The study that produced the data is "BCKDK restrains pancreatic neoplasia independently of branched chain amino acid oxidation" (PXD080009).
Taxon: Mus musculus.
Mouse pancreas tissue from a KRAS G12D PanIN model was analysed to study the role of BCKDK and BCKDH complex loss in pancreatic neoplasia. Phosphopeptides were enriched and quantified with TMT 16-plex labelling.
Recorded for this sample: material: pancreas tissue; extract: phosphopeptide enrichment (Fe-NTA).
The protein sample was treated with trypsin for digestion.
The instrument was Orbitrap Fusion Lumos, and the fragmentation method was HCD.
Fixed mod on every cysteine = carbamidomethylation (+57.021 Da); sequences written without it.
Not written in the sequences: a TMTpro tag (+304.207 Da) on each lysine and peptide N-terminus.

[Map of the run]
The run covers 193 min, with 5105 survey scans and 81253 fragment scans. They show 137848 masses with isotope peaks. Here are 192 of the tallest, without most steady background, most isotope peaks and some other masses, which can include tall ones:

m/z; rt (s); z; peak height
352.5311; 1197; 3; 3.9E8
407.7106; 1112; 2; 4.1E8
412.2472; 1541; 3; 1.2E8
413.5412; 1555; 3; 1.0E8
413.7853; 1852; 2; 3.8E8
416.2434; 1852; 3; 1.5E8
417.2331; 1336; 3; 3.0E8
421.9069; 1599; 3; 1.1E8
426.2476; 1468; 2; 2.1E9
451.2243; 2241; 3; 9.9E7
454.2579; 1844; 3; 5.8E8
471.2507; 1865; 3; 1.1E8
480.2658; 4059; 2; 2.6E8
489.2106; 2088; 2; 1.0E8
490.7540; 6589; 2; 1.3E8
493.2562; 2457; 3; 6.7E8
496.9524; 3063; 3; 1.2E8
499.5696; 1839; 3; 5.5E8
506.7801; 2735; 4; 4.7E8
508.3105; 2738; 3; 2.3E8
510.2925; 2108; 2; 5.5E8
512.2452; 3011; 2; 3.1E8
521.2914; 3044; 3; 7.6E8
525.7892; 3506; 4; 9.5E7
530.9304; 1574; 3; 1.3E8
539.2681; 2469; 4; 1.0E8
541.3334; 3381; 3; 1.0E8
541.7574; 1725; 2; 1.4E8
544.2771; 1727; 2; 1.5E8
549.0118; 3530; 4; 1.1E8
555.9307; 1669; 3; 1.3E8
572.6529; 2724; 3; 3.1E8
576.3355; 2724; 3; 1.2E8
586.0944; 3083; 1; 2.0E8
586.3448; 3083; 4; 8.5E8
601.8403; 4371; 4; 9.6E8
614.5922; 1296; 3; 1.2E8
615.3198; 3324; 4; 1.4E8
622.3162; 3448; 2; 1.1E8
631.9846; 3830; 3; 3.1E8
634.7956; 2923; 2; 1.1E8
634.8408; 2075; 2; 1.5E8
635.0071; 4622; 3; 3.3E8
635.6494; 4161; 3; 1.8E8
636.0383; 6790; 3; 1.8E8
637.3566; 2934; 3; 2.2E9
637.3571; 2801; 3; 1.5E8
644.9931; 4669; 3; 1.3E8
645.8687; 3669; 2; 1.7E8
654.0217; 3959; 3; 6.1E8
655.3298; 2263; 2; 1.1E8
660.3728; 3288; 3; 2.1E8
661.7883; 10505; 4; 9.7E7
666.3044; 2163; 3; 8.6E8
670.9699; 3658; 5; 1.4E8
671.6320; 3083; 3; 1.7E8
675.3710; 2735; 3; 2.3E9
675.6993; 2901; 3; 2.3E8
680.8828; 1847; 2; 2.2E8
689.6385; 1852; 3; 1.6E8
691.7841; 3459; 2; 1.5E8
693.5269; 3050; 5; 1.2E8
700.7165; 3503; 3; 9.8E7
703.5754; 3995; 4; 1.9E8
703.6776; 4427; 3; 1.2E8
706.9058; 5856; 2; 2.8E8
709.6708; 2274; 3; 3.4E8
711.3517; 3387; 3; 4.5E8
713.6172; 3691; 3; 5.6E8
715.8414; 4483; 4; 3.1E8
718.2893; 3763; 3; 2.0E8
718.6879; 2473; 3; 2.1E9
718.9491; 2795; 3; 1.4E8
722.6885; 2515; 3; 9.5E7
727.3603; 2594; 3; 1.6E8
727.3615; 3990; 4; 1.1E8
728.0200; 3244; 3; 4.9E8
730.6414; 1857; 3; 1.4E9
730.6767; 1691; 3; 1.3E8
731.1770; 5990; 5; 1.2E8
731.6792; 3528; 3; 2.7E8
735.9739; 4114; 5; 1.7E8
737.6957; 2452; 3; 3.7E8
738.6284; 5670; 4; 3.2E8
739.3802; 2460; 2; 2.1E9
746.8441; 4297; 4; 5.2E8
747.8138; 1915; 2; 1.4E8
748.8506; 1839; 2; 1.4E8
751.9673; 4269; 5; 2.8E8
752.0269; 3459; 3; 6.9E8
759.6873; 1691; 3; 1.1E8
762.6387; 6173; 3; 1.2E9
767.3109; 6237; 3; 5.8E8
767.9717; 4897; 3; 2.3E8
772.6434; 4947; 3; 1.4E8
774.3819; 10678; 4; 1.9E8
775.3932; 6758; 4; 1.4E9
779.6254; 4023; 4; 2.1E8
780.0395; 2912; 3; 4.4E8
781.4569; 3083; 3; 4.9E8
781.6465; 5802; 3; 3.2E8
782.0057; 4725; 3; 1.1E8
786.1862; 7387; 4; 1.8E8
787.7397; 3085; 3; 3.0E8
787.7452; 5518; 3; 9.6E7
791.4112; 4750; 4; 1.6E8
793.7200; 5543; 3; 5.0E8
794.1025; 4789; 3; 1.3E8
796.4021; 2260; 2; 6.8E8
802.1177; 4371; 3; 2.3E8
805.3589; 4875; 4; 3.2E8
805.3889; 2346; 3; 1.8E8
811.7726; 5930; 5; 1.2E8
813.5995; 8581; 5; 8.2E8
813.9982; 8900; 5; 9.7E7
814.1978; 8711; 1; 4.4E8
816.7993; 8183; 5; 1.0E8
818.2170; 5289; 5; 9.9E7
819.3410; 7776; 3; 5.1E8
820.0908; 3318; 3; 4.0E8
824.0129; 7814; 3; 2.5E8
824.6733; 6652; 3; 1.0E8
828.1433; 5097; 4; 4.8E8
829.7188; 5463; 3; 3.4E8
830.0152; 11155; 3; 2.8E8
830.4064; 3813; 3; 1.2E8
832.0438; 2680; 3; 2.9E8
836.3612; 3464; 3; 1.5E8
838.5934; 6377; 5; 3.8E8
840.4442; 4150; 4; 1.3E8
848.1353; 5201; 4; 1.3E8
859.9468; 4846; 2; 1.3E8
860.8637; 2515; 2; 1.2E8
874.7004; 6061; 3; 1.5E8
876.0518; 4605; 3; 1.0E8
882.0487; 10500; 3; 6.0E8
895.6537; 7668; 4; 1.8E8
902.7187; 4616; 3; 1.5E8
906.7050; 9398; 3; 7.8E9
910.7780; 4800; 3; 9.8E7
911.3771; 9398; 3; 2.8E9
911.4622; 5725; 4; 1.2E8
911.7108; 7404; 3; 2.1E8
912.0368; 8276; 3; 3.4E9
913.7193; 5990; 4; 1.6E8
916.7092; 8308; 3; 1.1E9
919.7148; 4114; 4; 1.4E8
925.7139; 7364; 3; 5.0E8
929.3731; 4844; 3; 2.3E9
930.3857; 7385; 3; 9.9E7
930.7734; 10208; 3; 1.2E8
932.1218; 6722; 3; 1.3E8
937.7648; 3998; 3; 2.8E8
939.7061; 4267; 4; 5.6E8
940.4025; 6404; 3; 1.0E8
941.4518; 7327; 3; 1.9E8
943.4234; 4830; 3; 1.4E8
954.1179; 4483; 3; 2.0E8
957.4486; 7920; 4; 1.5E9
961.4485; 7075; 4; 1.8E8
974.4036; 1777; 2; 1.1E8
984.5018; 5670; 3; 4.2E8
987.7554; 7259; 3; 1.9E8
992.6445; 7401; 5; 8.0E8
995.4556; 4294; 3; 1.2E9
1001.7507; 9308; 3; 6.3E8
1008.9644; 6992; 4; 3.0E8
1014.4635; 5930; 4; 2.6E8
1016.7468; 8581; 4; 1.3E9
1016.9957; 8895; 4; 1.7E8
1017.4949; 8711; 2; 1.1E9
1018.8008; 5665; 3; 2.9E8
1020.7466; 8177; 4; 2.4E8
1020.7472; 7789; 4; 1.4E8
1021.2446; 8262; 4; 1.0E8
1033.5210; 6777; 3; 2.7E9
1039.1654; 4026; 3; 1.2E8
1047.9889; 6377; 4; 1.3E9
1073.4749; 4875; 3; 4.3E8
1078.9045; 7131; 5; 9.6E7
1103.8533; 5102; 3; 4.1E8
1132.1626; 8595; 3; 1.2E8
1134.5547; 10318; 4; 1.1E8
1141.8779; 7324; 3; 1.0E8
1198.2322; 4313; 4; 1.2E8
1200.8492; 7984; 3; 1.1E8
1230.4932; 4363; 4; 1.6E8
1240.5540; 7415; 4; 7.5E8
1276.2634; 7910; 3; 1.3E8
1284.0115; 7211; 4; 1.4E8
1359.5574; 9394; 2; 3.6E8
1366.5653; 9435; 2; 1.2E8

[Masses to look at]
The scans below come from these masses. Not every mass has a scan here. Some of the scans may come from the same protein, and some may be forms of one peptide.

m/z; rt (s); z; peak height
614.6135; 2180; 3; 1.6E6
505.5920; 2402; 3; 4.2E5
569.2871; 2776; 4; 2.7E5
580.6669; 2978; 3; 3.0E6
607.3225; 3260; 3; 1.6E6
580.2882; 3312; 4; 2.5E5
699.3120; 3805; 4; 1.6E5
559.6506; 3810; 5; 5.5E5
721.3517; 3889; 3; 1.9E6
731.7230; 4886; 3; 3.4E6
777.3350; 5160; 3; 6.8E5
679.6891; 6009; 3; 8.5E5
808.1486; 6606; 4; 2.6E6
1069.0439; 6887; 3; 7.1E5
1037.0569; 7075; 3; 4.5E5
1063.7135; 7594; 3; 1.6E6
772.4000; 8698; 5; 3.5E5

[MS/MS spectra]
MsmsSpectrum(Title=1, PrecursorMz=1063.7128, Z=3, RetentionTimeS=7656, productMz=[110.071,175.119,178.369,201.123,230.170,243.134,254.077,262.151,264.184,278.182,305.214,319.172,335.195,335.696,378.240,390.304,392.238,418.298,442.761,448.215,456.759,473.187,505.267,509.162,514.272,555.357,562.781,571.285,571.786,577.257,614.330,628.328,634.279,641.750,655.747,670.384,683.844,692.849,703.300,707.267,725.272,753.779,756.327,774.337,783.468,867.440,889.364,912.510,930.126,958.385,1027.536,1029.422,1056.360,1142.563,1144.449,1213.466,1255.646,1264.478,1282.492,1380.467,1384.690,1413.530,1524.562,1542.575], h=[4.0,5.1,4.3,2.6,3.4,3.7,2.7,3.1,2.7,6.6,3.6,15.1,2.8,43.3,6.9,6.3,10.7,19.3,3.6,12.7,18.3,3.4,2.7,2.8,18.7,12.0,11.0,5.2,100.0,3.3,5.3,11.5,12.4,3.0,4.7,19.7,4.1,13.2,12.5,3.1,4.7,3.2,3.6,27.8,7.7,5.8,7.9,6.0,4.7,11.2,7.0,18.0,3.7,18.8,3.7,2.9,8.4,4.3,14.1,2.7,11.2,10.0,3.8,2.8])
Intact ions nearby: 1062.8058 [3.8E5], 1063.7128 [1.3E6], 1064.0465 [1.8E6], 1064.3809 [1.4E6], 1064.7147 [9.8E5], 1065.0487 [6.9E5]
Candidates, best first:
  IHDLEDDLEMS[Phospho]S[Phospho]DAS[Phospho]DAS[Phospho]GEEGSR (prob. 90%)
Source protein: General transcription factor IIF subunit 1 (Gtf2f1, Q3THK3)
Interpreted peaks: imm(H) (110.071), y1 (175.119), LE internal (243.134), y2 (262.151), b2++ (278.182), intact tag (305.214), y3 (319.172), b3++ (335.696), a1 (390.304), b4++ (392.238), b1 (418.298), y4 (448.215), b5++ (456.759), DLED internal (473.187), b6-H2O++ (505.267), b6++ (514.272), b2 (555.357), b7-H2O++ (562.781), b7++ (571.786), y5 (577.257), b8++ (628.328), y6 (634.279), b3 (670.384), b9-H2O++ (683.844), b9++ (692.849), y7-H3PO4 (703.300), y8-H3PO4 (774.337), b4 (783.468), y9-H3PO4 (889.364), b5 (912.510), b6 (1027.536), y10-H3PO4 (1056.360), b7 (1142.563), b8 (1255.646), b9 (1384.690)

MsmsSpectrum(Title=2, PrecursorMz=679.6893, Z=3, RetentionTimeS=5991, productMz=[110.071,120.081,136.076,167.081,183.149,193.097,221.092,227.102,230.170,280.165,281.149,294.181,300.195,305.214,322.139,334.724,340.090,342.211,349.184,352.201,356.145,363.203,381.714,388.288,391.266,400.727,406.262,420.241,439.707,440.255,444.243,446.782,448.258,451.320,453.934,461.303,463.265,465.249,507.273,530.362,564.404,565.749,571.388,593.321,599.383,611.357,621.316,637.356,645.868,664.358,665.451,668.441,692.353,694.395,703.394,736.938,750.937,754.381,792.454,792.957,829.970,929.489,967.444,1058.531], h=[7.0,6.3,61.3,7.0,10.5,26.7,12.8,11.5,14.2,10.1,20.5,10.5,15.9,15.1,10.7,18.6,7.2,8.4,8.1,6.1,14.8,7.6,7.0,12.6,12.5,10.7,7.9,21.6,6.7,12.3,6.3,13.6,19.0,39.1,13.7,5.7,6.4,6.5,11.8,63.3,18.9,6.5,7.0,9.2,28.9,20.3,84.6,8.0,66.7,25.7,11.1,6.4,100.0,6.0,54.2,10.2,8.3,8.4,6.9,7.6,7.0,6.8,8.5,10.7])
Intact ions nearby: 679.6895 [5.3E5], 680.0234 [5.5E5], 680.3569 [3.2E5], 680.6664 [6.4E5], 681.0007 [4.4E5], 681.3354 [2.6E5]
Candidates, best first:
  DSNAPKS[Phospho]PLTGYV (prob. 99%)
Source protein: High mobility group protein 20A (Hmg20a, Q9DC33)
Interpreted peaks: imm(Y) (136.076), y2 (281.149), intact tag (305.214), TGY internal (322.139), b1 (420.241), b2 (507.273), a3 (593.321), b6++ (611.357), b3 (621.316), b7-H3PO4++ (645.868), y9-H2O++ (664.358), b4 (692.353), b8-H3PO4++ (694.395), b9-H3PO4++ (750.937), b11-H3PO4++ (829.970)

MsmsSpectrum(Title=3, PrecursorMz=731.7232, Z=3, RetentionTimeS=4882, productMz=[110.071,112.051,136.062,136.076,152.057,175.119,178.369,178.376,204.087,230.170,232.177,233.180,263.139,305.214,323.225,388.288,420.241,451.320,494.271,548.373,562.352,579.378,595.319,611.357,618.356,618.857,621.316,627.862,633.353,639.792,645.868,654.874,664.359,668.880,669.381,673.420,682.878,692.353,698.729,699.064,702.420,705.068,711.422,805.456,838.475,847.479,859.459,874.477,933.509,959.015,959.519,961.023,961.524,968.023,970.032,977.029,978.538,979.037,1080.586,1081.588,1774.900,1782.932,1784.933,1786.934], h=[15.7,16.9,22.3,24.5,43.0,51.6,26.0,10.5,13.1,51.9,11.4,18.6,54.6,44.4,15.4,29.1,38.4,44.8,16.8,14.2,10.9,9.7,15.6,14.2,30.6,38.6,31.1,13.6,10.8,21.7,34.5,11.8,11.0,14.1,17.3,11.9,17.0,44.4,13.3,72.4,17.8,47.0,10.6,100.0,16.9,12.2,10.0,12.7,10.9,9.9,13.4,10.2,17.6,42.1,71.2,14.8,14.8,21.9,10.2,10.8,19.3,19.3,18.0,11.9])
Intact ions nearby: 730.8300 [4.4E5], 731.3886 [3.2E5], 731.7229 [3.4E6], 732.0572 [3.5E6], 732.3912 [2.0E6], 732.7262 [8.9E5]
Relative to scan 2, this peptide measures about 156.10 Da heavier. Shared peaks include that scan's b1, b3, b4 and b6++.
Candidates, best first:
  DSNAPKS[Phospho]PLTGYVR (prob. 99%)
Source protein: High mobility group protein 20A (Hmg20a, Q9DC33)
Interpreted peaks: imm(Y) (136.076), y1 (175.119), intact tag (305.214), b1 (420.241), y4 (494.271), y5 (595.319), b6++ (611.357), b3 (621.316), b7-H3PO4++ (645.868), a4 (664.359), b4 (692.353), precursor-H3PO4+++ (699.064), y10-H3PO4++ (702.420), y7 (805.456), y13-H3PO4++ (838.475), y8-H3PO4 (874.477)

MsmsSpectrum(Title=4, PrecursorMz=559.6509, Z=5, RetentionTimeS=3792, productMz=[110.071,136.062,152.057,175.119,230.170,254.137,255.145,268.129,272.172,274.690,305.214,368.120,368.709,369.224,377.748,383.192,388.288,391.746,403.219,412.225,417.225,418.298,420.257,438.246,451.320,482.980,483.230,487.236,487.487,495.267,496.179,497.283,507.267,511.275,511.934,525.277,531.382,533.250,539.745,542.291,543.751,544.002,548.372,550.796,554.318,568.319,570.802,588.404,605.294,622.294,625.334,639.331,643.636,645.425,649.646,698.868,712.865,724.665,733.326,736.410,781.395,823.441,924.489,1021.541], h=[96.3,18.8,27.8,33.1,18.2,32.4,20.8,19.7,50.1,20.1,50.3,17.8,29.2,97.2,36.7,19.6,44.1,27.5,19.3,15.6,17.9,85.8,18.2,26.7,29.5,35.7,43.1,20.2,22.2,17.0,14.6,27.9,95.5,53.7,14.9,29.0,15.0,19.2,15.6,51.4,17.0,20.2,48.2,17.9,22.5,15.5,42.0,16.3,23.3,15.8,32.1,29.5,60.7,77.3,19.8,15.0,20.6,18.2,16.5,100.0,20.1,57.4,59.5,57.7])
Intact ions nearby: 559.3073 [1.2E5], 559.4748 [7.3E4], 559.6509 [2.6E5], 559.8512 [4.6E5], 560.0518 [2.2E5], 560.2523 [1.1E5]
Candidates, best first:
  LLGGHGEDGHFHHDDQDSS[Phospho]PPR (prob. 90%)
  LLGGHGEDGHFHHDDQDS[Phospho]SPPR (prob. 5%)
The fragments leave the site open.
Source protein: BUD13 homolog (Bud13, Q8R149)
Interpreted peaks under the best match: imm(H) (110.071), y1 (175.119), y2-NH3 (255.145), y2 (272.172), intact tag (305.214), HDD internal (368.120), y3 (369.224), b5++ (391.746), b1 (418.298), b6++ (420.257), y4-H3PO4 (438.246), HDDQ internal (496.179), y5-H3PO4 (525.277), b2 (531.382), b8++ (542.291), b9++ (570.802), b3 (588.404), b14+++ (605.294), b10++ (639.331), b15+++ (643.636), b4 (645.425), b11++ (712.865), b17+++ (724.665), b12++ (781.395)

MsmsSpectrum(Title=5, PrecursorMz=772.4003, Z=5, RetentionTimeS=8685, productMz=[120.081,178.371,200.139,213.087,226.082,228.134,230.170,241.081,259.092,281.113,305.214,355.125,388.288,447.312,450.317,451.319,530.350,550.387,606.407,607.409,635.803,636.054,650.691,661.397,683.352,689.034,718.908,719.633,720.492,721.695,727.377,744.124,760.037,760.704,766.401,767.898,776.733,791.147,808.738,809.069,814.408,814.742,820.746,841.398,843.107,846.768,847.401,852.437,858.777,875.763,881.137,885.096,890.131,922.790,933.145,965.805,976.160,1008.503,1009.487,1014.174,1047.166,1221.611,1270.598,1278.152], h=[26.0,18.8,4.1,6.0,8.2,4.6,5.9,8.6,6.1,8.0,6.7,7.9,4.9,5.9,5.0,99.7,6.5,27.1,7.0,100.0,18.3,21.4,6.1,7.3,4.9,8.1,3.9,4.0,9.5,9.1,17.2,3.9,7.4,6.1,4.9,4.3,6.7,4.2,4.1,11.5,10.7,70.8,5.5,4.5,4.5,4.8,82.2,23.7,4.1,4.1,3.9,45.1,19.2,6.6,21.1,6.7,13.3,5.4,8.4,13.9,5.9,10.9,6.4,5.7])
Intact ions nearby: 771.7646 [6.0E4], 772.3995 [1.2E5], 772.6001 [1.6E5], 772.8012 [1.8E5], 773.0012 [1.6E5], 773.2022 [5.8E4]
Candidates, best first:
  KRPS[Phospho]FDDRLEDDDFDLIEENLGVK (prob. 99%)
Source protein: Transcription elongation factor SPT6 (Supt6h, Q62383)
Interpreted peaks: imm(F) (120.081), NL-CO internal (200.139), NL internal (228.134), EE-H2O internal (241.081), EE internal (259.092), intact tag (305.214), b2++ (447.312), y1 (451.319), b4-H3PO4++ (530.350), y2 (550.387), y3 (607.409), b6-H3PO4++ (661.397), b11+++ (683.352), b7-H3PO4++ (718.908), y4 (720.492), b12+++ (721.695), b13+++ (760.037), b7++ (767.898), b15+++ (847.401), b16+++ (885.096), b17+++ (922.790), b18+++ (965.805), b15-H3PO4++ (1221.611), b15++ (1270.598), b16-H3PO4++ (1278.152)

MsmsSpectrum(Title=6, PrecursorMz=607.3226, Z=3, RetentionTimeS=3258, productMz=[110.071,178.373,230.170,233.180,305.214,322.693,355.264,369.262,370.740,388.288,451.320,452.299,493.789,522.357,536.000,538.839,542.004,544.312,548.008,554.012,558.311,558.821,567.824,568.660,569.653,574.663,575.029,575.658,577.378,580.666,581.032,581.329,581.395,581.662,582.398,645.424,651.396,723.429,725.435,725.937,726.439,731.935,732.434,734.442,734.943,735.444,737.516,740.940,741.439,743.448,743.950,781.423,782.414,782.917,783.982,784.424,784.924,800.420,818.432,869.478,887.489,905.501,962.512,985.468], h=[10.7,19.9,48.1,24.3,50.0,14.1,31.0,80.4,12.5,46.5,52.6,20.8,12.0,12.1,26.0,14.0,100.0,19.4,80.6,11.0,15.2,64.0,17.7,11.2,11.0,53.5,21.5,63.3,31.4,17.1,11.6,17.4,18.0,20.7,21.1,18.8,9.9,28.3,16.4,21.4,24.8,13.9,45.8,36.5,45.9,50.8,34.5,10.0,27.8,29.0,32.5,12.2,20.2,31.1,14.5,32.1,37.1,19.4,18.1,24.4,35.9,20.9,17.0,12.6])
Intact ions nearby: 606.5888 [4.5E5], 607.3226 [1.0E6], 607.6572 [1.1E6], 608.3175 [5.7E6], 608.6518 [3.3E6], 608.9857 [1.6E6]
Candidates, best first:
  KPS[Phospho]GGSS[Phospho]K (prob. 60%)
  KPS[Phospho]GGS[Phospho]SK (prob. 30%)
The fragments leave the site open.
Source protein: General transcription factor IIF subunit 1 (Gtf2f1, Q3THK3)
Interpreted peaks under the best match: intact tag (305.214), b1++ (369.262), y1 (451.320), b3-H3PO4++ (452.299), b5++ (558.311), precursor-H3PO4+++ (574.663), b1 (737.516), y7-H3PO4 (985.468)

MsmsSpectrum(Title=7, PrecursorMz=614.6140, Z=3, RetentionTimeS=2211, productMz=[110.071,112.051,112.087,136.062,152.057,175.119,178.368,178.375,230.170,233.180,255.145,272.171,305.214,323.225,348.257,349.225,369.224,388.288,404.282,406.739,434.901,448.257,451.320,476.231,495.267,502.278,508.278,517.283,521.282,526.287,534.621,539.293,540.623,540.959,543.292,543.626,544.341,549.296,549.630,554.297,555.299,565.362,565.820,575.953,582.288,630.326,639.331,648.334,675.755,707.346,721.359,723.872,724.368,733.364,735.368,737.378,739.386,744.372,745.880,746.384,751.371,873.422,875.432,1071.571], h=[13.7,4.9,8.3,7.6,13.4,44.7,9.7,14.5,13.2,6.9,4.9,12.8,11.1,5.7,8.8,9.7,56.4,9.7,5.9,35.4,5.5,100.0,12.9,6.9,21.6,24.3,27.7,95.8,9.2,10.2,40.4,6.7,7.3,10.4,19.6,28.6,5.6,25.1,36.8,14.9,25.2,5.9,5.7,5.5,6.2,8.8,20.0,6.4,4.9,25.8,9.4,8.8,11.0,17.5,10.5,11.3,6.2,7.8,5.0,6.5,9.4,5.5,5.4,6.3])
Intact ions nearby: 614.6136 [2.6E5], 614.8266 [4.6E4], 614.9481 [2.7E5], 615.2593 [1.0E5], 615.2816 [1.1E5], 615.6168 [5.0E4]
Candidates, best first:
  VRHDT[Phospho]PDTS[Phospho]PPR (prob. 90%)
  VRHDT[Phospho]PDT[Phospho]SPPR (prob. 10%)
The fragments leave the site open.
Source protein: BUD13 homolog (Bud13, Q8R149)
Interpreted peaks under the best match: imm(H) (110.071), imm(R-NH3) (112.087), y1 (175.119), y2-NH3 (255.145), y2 (272.171), intact tag (305.214), b3++ (349.225), y3 (369.224), b1 (404.282), b4++ (406.739), b5-H3PO4++ (448.257), y5-H3PO4 (539.293), b7-H3PO4++ (554.297), y7-H3PO4 (751.371)

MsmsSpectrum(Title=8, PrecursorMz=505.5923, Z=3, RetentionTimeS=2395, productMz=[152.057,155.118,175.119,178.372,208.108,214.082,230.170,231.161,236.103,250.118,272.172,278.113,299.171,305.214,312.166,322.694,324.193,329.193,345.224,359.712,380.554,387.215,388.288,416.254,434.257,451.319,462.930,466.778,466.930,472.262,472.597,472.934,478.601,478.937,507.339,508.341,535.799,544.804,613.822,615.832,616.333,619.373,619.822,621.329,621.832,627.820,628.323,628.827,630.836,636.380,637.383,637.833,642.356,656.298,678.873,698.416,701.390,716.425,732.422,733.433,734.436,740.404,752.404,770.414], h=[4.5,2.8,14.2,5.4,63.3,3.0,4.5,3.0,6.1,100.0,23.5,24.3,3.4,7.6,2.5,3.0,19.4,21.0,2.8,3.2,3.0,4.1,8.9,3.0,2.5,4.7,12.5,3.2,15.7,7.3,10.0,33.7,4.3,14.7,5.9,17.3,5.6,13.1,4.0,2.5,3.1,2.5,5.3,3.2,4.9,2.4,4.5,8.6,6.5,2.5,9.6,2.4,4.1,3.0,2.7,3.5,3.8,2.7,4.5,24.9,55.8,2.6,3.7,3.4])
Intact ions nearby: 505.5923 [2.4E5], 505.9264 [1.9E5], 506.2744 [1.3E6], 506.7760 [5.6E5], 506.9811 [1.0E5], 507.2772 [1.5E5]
Candidates, best first:
  RADALTSS[Phospho]PGR (prob. 80%)
  RADALTS[Phospho]SPGR (prob. 20%)
The fragments leave the site open.
Source protein: DNA replication licensing factor MCM2 (Mcm2, P97310)
Interpreted peaks under the best match: y1 (175.119), b1++ (231.161), intact tag (305.214), y3-NH3 (312.166), b3++ (324.193), y3 (329.193), b4++ (359.712), b5++ (416.254), b6++ (466.778), precursor-H3PO4+++ (472.934), b8-H3PO4++ (544.804), b4-NH3 (701.390), y8-H3PO4 (770.414)

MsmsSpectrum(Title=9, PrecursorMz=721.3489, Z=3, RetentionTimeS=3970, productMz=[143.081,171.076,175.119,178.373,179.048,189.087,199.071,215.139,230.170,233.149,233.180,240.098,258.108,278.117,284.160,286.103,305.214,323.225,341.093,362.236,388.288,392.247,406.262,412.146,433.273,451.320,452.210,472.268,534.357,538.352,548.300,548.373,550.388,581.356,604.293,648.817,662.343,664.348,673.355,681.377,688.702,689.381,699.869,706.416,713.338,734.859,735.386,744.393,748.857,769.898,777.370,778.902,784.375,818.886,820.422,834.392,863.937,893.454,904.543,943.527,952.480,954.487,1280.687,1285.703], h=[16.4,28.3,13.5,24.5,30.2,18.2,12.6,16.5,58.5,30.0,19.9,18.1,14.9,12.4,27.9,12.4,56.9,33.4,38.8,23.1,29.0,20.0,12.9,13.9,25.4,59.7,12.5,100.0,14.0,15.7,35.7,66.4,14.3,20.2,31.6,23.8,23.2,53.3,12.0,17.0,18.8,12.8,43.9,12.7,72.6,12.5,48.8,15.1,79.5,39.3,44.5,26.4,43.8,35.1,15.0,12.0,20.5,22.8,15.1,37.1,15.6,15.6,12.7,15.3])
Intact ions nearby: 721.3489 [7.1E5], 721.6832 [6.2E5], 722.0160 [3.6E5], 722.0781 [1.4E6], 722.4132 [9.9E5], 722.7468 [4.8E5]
Candidates, best first:
  GTSRPGT[Phospho]PSAEAASTSSTL (prob. 98%)
Source protein: General transcription factor IIF subunit 1 (Gtf2f1, Q3THK3)
Interpreted peaks: y2-H2O (215.139), y2 (233.149), intact tag (305.214), b1 (362.236), b7-H3PO4++ (472.268), b9-H2O++ (604.293), b10++ (648.817), b11-H3PO4++ (664.348), b12-H3PO4++ (699.869), b4 (706.416), b11++ (713.338), b13-H3PO4++ (735.386), b12++ (748.857), b14-H3PO4++ (778.902), b13++ (784.375), b14-H2O++ (818.886), b7-H3PO4 (943.527)

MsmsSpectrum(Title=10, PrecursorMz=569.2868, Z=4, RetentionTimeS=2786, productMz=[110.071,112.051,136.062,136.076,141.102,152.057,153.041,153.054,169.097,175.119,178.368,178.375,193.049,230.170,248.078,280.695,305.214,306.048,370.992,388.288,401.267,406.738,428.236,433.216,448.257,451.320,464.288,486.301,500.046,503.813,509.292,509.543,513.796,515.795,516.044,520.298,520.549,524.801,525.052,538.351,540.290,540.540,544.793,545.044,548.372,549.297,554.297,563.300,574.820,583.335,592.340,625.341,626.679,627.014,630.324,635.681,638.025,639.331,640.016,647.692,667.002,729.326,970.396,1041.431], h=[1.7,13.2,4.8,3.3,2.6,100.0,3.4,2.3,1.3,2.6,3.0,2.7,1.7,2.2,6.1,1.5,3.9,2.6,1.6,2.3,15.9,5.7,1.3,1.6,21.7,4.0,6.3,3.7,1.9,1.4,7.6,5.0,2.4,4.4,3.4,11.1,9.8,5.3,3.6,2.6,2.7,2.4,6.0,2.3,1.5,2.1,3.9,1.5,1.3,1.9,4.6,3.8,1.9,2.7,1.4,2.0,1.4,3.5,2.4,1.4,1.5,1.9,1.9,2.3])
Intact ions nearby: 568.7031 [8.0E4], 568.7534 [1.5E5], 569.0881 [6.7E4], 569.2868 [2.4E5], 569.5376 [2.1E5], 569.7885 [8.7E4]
Candidates, best first:
  VRHDT[Phospho]PDTS[Phospho]PPRK (prob. 85%)
  VRHDT[Phospho]PDT[Phospho]SPPRK (prob. 15%)
The fragments leave the site open.
Source protein: BUD13 homolog (Bud13, Q8R149)
Interpreted peaks under the best match: imm(H) (110.071), b2++ (280.695), intact tag (305.214), y4++ (401.267), b4++ (406.738), b5-H3PO4++ (448.257), y1 (451.320), y6-H3PO4++ (486.301), precursor-H3PO4++++ (544.793), precursor-H3PO4++++ iso1 (545.044), b7-H3PO4++ (554.297), y8-H3PO4++ (592.340)

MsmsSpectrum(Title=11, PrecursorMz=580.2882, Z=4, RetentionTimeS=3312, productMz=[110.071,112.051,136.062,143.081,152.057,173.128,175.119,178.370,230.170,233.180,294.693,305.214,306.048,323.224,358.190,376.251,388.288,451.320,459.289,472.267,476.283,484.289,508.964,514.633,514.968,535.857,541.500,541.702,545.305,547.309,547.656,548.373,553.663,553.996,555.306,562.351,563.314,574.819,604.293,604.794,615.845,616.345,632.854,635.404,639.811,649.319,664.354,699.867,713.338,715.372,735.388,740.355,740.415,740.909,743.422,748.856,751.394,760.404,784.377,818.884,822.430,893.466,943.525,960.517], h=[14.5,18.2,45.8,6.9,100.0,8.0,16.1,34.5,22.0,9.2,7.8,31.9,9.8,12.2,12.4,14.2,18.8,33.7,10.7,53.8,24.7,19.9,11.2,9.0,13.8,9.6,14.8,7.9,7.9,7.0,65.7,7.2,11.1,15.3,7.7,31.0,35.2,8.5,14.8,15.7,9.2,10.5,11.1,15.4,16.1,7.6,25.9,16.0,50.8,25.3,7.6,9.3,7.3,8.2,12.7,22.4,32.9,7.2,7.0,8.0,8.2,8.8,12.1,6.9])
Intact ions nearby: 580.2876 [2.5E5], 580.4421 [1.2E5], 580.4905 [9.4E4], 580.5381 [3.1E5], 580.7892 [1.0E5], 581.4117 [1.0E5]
Compared with scan 9, the neutral mass is about 156.10 Da heavier. The peaks in common include scan 9's b11++, b12++ and b13++.
Candidates, best first:
  GTSRPGT[Phospho]PSAEAASTSSTLR (prob. 55%)
  GTS[Phospho]RPGTPSAEAASTSSTLR (prob. 20%)
  GT[Phospho]SRPGTPSAEAASTSSTLR (prob. 10%)
The fragments leave the site open.
Source protein: General transcription factor IIF subunit 1 (Gtf2f1, Q3THK3)
Interpreted peaks under the best match: y1 (175.119), intact tag (305.214), b7-H3PO4++ (472.267), y4 (476.283), y5-H2O (545.305), y5 (563.314), b9-H2O++ (604.293), b9-H2O++ iso1 (604.794), b10-H2O++ (639.811), b12-H3PO4++ (699.867), b11++ (713.338), b13-H3PO4++ (735.388), b12++ (748.856), y7 (751.394), b13++ (784.377), b14-H2O++ (818.884), y8 (822.430), y9 (893.466), b7-H3PO4 (943.525)

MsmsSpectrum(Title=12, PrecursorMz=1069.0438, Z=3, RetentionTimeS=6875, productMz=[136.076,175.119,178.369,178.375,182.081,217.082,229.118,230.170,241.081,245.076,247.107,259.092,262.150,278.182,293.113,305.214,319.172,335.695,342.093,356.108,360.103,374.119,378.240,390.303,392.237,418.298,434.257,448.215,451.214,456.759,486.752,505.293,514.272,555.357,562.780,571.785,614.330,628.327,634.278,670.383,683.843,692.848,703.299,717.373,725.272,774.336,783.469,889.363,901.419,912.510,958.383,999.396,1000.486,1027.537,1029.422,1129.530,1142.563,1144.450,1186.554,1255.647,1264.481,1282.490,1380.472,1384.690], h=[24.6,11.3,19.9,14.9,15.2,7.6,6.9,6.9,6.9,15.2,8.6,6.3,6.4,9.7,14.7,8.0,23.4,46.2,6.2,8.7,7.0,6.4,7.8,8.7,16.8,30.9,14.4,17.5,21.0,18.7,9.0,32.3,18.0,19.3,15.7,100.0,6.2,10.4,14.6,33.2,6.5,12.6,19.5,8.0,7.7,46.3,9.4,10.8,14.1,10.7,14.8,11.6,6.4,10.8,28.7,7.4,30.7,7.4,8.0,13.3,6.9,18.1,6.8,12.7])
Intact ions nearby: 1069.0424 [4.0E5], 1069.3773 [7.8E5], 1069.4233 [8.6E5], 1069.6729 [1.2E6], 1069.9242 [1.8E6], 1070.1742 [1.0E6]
Relative to scan 1, this peptide measures about 15.99 Da heavier. Shared peaks include that scan's b8++, b9, b9++, y1, y2, y3, y4 and y6.
Candidates, best first:
  IHDLEDDLEM[Oxidation]S[Phospho]S[Phospho]DAS[Phospho]DAS[Phospho]GEEGSR (prob. 90%)
Source protein: General transcription factor IIF subunit 1 (Gtf2f1, Q3THK3)
Interpreted peaks: y1 (175.119), ED-CO internal (217.082), DL internal (229.118), EE-H2O internal (241.081), ED internal (245.076), EE internal (259.092), y2 (262.150), b2++ (278.182), intact tag (305.214), y3 (319.172), b3++ (335.695), EDD-H2O internal (342.093), EDD internal (360.103), a1 (390.303), b4++ (392.237), b1 (418.298), y4 (448.215), b5++ (456.759), b6++ (514.272), b2 (555.357), b7-H2O++ (562.780), b7++ (571.785), b8++ (628.327), y6 (634.278), b3 (670.383), b9-H2O++ (683.843), b9++ (692.848), y7-H3PO4 (703.299), y8-H3PO4 (774.336), b4 (783.469), y9-H3PO4 (889.363), b5 (912.510), b6 (1027.537), b7 (1142.563), b8 (1255.647), b9 (1384.690)

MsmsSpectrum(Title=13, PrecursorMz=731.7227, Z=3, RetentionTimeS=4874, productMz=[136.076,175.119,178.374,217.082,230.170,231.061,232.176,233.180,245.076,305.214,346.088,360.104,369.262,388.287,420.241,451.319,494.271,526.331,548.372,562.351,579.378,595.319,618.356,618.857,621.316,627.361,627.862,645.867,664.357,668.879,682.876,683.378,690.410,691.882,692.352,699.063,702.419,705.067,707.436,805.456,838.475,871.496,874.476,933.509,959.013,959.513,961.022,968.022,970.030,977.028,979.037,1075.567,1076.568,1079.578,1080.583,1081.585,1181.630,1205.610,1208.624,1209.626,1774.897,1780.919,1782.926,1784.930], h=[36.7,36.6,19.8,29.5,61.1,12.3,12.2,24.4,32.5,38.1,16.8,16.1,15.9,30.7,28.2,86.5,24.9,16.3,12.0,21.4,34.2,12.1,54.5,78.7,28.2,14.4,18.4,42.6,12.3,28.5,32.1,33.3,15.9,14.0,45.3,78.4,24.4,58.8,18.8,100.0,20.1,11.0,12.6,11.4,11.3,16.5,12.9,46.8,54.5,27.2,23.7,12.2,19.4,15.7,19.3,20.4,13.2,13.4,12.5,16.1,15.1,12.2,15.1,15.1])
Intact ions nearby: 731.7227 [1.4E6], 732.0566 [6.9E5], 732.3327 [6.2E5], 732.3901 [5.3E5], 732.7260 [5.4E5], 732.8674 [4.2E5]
Same precursor as scan 3 and at about the same time. Recurring here: that scan's b1, b3, b4, y1, y4, y5 and y7.
Candidates, best first:
  DSNAPKS[Phospho]PLTGYVR (prob. 99%)
Source protein: High mobility group protein 20A (Hmg20a, Q9DC33)
Interpreted peaks: imm(Y) (136.076), y1 (175.119), intact tag (305.214), b1 (420.241), y4 (494.271), y5 (595.319), b3 (621.316), b7-H3PO4++ (645.867), a4 (664.357), b4 (692.352), precursor-H3PO4+++ (699.063), y10-H3PO4++ (702.419), y7 (805.456), y13-H3PO4++ (838.475), y8-H3PO4 (874.476)

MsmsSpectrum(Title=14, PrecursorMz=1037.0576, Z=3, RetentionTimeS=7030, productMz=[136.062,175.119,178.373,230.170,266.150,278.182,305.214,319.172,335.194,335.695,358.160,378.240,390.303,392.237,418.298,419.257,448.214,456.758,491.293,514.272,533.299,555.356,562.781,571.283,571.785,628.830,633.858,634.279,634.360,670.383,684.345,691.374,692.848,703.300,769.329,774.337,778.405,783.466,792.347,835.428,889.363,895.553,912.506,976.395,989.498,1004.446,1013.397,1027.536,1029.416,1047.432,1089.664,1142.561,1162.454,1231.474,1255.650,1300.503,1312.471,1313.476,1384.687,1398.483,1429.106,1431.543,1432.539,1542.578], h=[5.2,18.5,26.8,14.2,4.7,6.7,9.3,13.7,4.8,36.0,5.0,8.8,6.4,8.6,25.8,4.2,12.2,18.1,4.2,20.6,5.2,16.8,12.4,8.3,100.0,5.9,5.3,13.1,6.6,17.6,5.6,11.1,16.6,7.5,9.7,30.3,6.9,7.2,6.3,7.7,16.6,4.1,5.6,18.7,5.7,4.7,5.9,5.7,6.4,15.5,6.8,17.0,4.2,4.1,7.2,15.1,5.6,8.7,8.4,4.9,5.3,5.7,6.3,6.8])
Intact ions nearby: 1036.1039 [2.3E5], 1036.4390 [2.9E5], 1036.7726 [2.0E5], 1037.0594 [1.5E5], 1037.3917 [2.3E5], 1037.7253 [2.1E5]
Relative to scan 1, the neutral mass is about 79.97 Da lighter. Shared peaks include that scan's b7++, b8, b9, b9++, y1, y3, y4 and y6.
Candidates, best first:
  IHDLEDDLEMS[Phospho]S[Phospho]DASDAS[Phospho]GEEGSR (prob. 98%)
Source protein: General transcription factor IIF subunit 1 (Gtf2f1, Q3THK3)
Interpreted peaks: y1 (175.119), b2++ (278.182), intact tag (305.214), y3 (319.172), b3++ (335.695), DLE internal (358.160), a1 (390.303), b4++ (392.237), b1 (418.298), y4 (448.214), b5++ (456.758), b6++ (514.272), b2 (555.356), b7-H2O++ (562.781), b7++ (571.785), y6 (634.279), b3 (670.383), b9++ (692.848), y7-H3PO4 (703.300), y8-H3PO4 (774.337), b4 (783.466), y9-H3PO4 (889.363), b5 (912.506), y10-H3PO4 (976.395), b6 (1027.536), y11-H3PO4 (1047.432), b7 (1142.561), y12-H3PO4 (1162.454), b8 (1255.650), b9 (1384.687)

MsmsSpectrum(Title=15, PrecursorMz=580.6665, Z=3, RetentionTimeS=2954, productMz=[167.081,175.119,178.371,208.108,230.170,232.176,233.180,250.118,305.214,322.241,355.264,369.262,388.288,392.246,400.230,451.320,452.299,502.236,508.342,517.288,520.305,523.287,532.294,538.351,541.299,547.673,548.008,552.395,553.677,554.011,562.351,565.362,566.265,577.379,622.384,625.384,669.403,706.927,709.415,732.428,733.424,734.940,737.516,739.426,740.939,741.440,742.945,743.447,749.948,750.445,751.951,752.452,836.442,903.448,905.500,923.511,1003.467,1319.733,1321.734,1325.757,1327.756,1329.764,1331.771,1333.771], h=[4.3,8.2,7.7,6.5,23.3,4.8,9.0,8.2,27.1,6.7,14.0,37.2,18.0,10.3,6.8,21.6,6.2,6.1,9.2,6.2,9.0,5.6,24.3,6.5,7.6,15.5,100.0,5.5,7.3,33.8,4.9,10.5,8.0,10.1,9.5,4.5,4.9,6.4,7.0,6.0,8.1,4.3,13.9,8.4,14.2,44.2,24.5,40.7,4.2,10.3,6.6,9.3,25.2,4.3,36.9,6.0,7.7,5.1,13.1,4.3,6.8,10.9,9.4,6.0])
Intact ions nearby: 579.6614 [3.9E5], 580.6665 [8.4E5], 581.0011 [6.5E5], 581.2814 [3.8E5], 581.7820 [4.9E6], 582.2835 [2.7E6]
Candidates, best first:
  KPS[Phospho]GGSSK (prob. 99%)
Source protein: General transcription factor IIF subunit 1 (Gtf2f1, Q3THK3)
Interpreted peaks: intact tag (305.214), b1++ (369.262), y1 (451.320), b3-H3PO4++ (452.299), y2 (538.351), precursor-H3PO4+++ (548.008), y3 (625.384), b1 (737.516), y5 (739.426), y7-H3PO4 (905.500)

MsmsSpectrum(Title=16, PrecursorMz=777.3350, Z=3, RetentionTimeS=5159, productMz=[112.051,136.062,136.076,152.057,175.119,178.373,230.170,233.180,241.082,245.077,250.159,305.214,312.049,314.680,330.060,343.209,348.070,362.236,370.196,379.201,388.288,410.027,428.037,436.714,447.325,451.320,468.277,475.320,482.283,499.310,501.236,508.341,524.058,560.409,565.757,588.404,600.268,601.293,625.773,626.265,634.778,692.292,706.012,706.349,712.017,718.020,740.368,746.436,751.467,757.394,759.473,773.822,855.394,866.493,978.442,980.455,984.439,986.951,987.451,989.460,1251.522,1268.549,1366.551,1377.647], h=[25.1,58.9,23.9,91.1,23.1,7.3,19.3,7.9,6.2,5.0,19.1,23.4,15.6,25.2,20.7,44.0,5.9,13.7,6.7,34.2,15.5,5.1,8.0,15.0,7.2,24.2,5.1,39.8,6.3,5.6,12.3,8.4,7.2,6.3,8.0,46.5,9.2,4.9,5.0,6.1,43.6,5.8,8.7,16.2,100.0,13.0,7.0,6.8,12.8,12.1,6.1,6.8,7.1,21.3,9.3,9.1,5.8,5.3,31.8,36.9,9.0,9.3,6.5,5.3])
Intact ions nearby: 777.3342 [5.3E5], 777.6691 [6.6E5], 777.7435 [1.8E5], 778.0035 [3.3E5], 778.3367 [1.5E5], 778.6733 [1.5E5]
Candidates, best first:
  GLLYDS[Phospho]S[Phospho]EEDEERPAR (prob. 99%)
Source protein: DNA replication licensing factor MCM2 (Mcm2, P97310)
Interpreted peaks: imm(Y) (136.076), y1 (175.119), y4++ (250.159), intact tag (305.214), y5++ (314.680), y3 (343.209), b1 (362.236), y6-H2O++ (370.196), y6++ (379.201), y7++ (436.714), a2 (447.325), b2 (475.320), y4-NH3 (482.283), y4 (499.310), y8++ (501.236), a3 (560.409), y9++ (565.757), b3 (588.404), y10-H3PO4++ (600.268), y6-NH3 (740.368), b4 (751.467), y6 (757.394), y7-NH3 (855.394), b5 (866.493), y8-NH3 (984.439)

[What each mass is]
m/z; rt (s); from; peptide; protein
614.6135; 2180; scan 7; VRHDT[Phospho]PDTS[Phospho]PPR (site uncertain); Bud13
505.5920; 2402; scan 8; RADALTSS[Phospho]PGR (site uncertain); Mcm2
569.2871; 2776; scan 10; VRHDT[Phospho]PDTS[Phospho]PPRK (site uncertain); Bud13
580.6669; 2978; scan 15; KPS[Phospho]GGSSK; Gtf2f1
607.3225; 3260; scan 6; KPS[Phospho]GGSS[Phospho]K (site uncertain); Gtf2f1
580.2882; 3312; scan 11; GTSRPGT[Phospho]PSAEAASTSSTLR (site uncertain); Gtf2f1
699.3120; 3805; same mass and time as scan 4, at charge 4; LLGGHGEDGHFHHDDQDSS[Phospho]PPR (site uncertain); Bud13
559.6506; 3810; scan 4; LLGGHGEDGHFHHDDQDSS[Phospho]PPR (site uncertain); Bud13
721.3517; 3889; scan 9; GTSRPGT[Phospho]PSAEAASTSSTL; Gtf2f1
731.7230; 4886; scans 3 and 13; DSNAPKS[Phospho]PLTGYVR; Hmg20a
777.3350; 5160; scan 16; GLLYDS[Phospho]S[Phospho]EEDEERPAR; Mcm2
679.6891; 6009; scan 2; DSNAPKS[Phospho]PLTGYV; Hmg20a
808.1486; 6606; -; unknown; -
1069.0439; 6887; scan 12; IHDLEDDLEM[Oxidation]S[Phospho]S[Phospho]DAS[Phospho]DAS[Phospho]GEEGSR; Gtf2f1
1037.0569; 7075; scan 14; IHDLEDDLEMS[Phospho]S[Phospho]DASDAS[Phospho]GEEGSR; Gtf2f1
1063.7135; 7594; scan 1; IHDLEDDLEMS[Phospho]S[Phospho]DAS[Phospho]DAS[Phospho]GEEGSR; Gtf2f1
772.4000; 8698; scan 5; KRPS[Phospho]FDDRLEDDDFDLIEENLGVK; Supt6h

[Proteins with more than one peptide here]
- Scans 1, 6, 9, 11, 12, 14 and 15: 4 peptides of General transcription factor IIF subunit 1 (Gtf2f1, Q3THK3). These scans cover residues 207-230 and 375-402 of its 508 residues.
- Scans 2, 3 and 13: 2 peptides of High mobility group protein 20A (Hmg20a, Q9DC33). These scans cover residues 98-111 of its 346 residues.
- Scans 4, 7 and 10: 3 peptides of BUD13 homolog (Bud13, Q8R149). These scans cover residues 104-125 and 127-139 of its 637 residues.
- Scans 8 and 16: 2 peptides of DNA replication licensing factor MCM2 (Mcm2, P97310). These scans cover residues 34-44 and 134-149 of its 904 residues.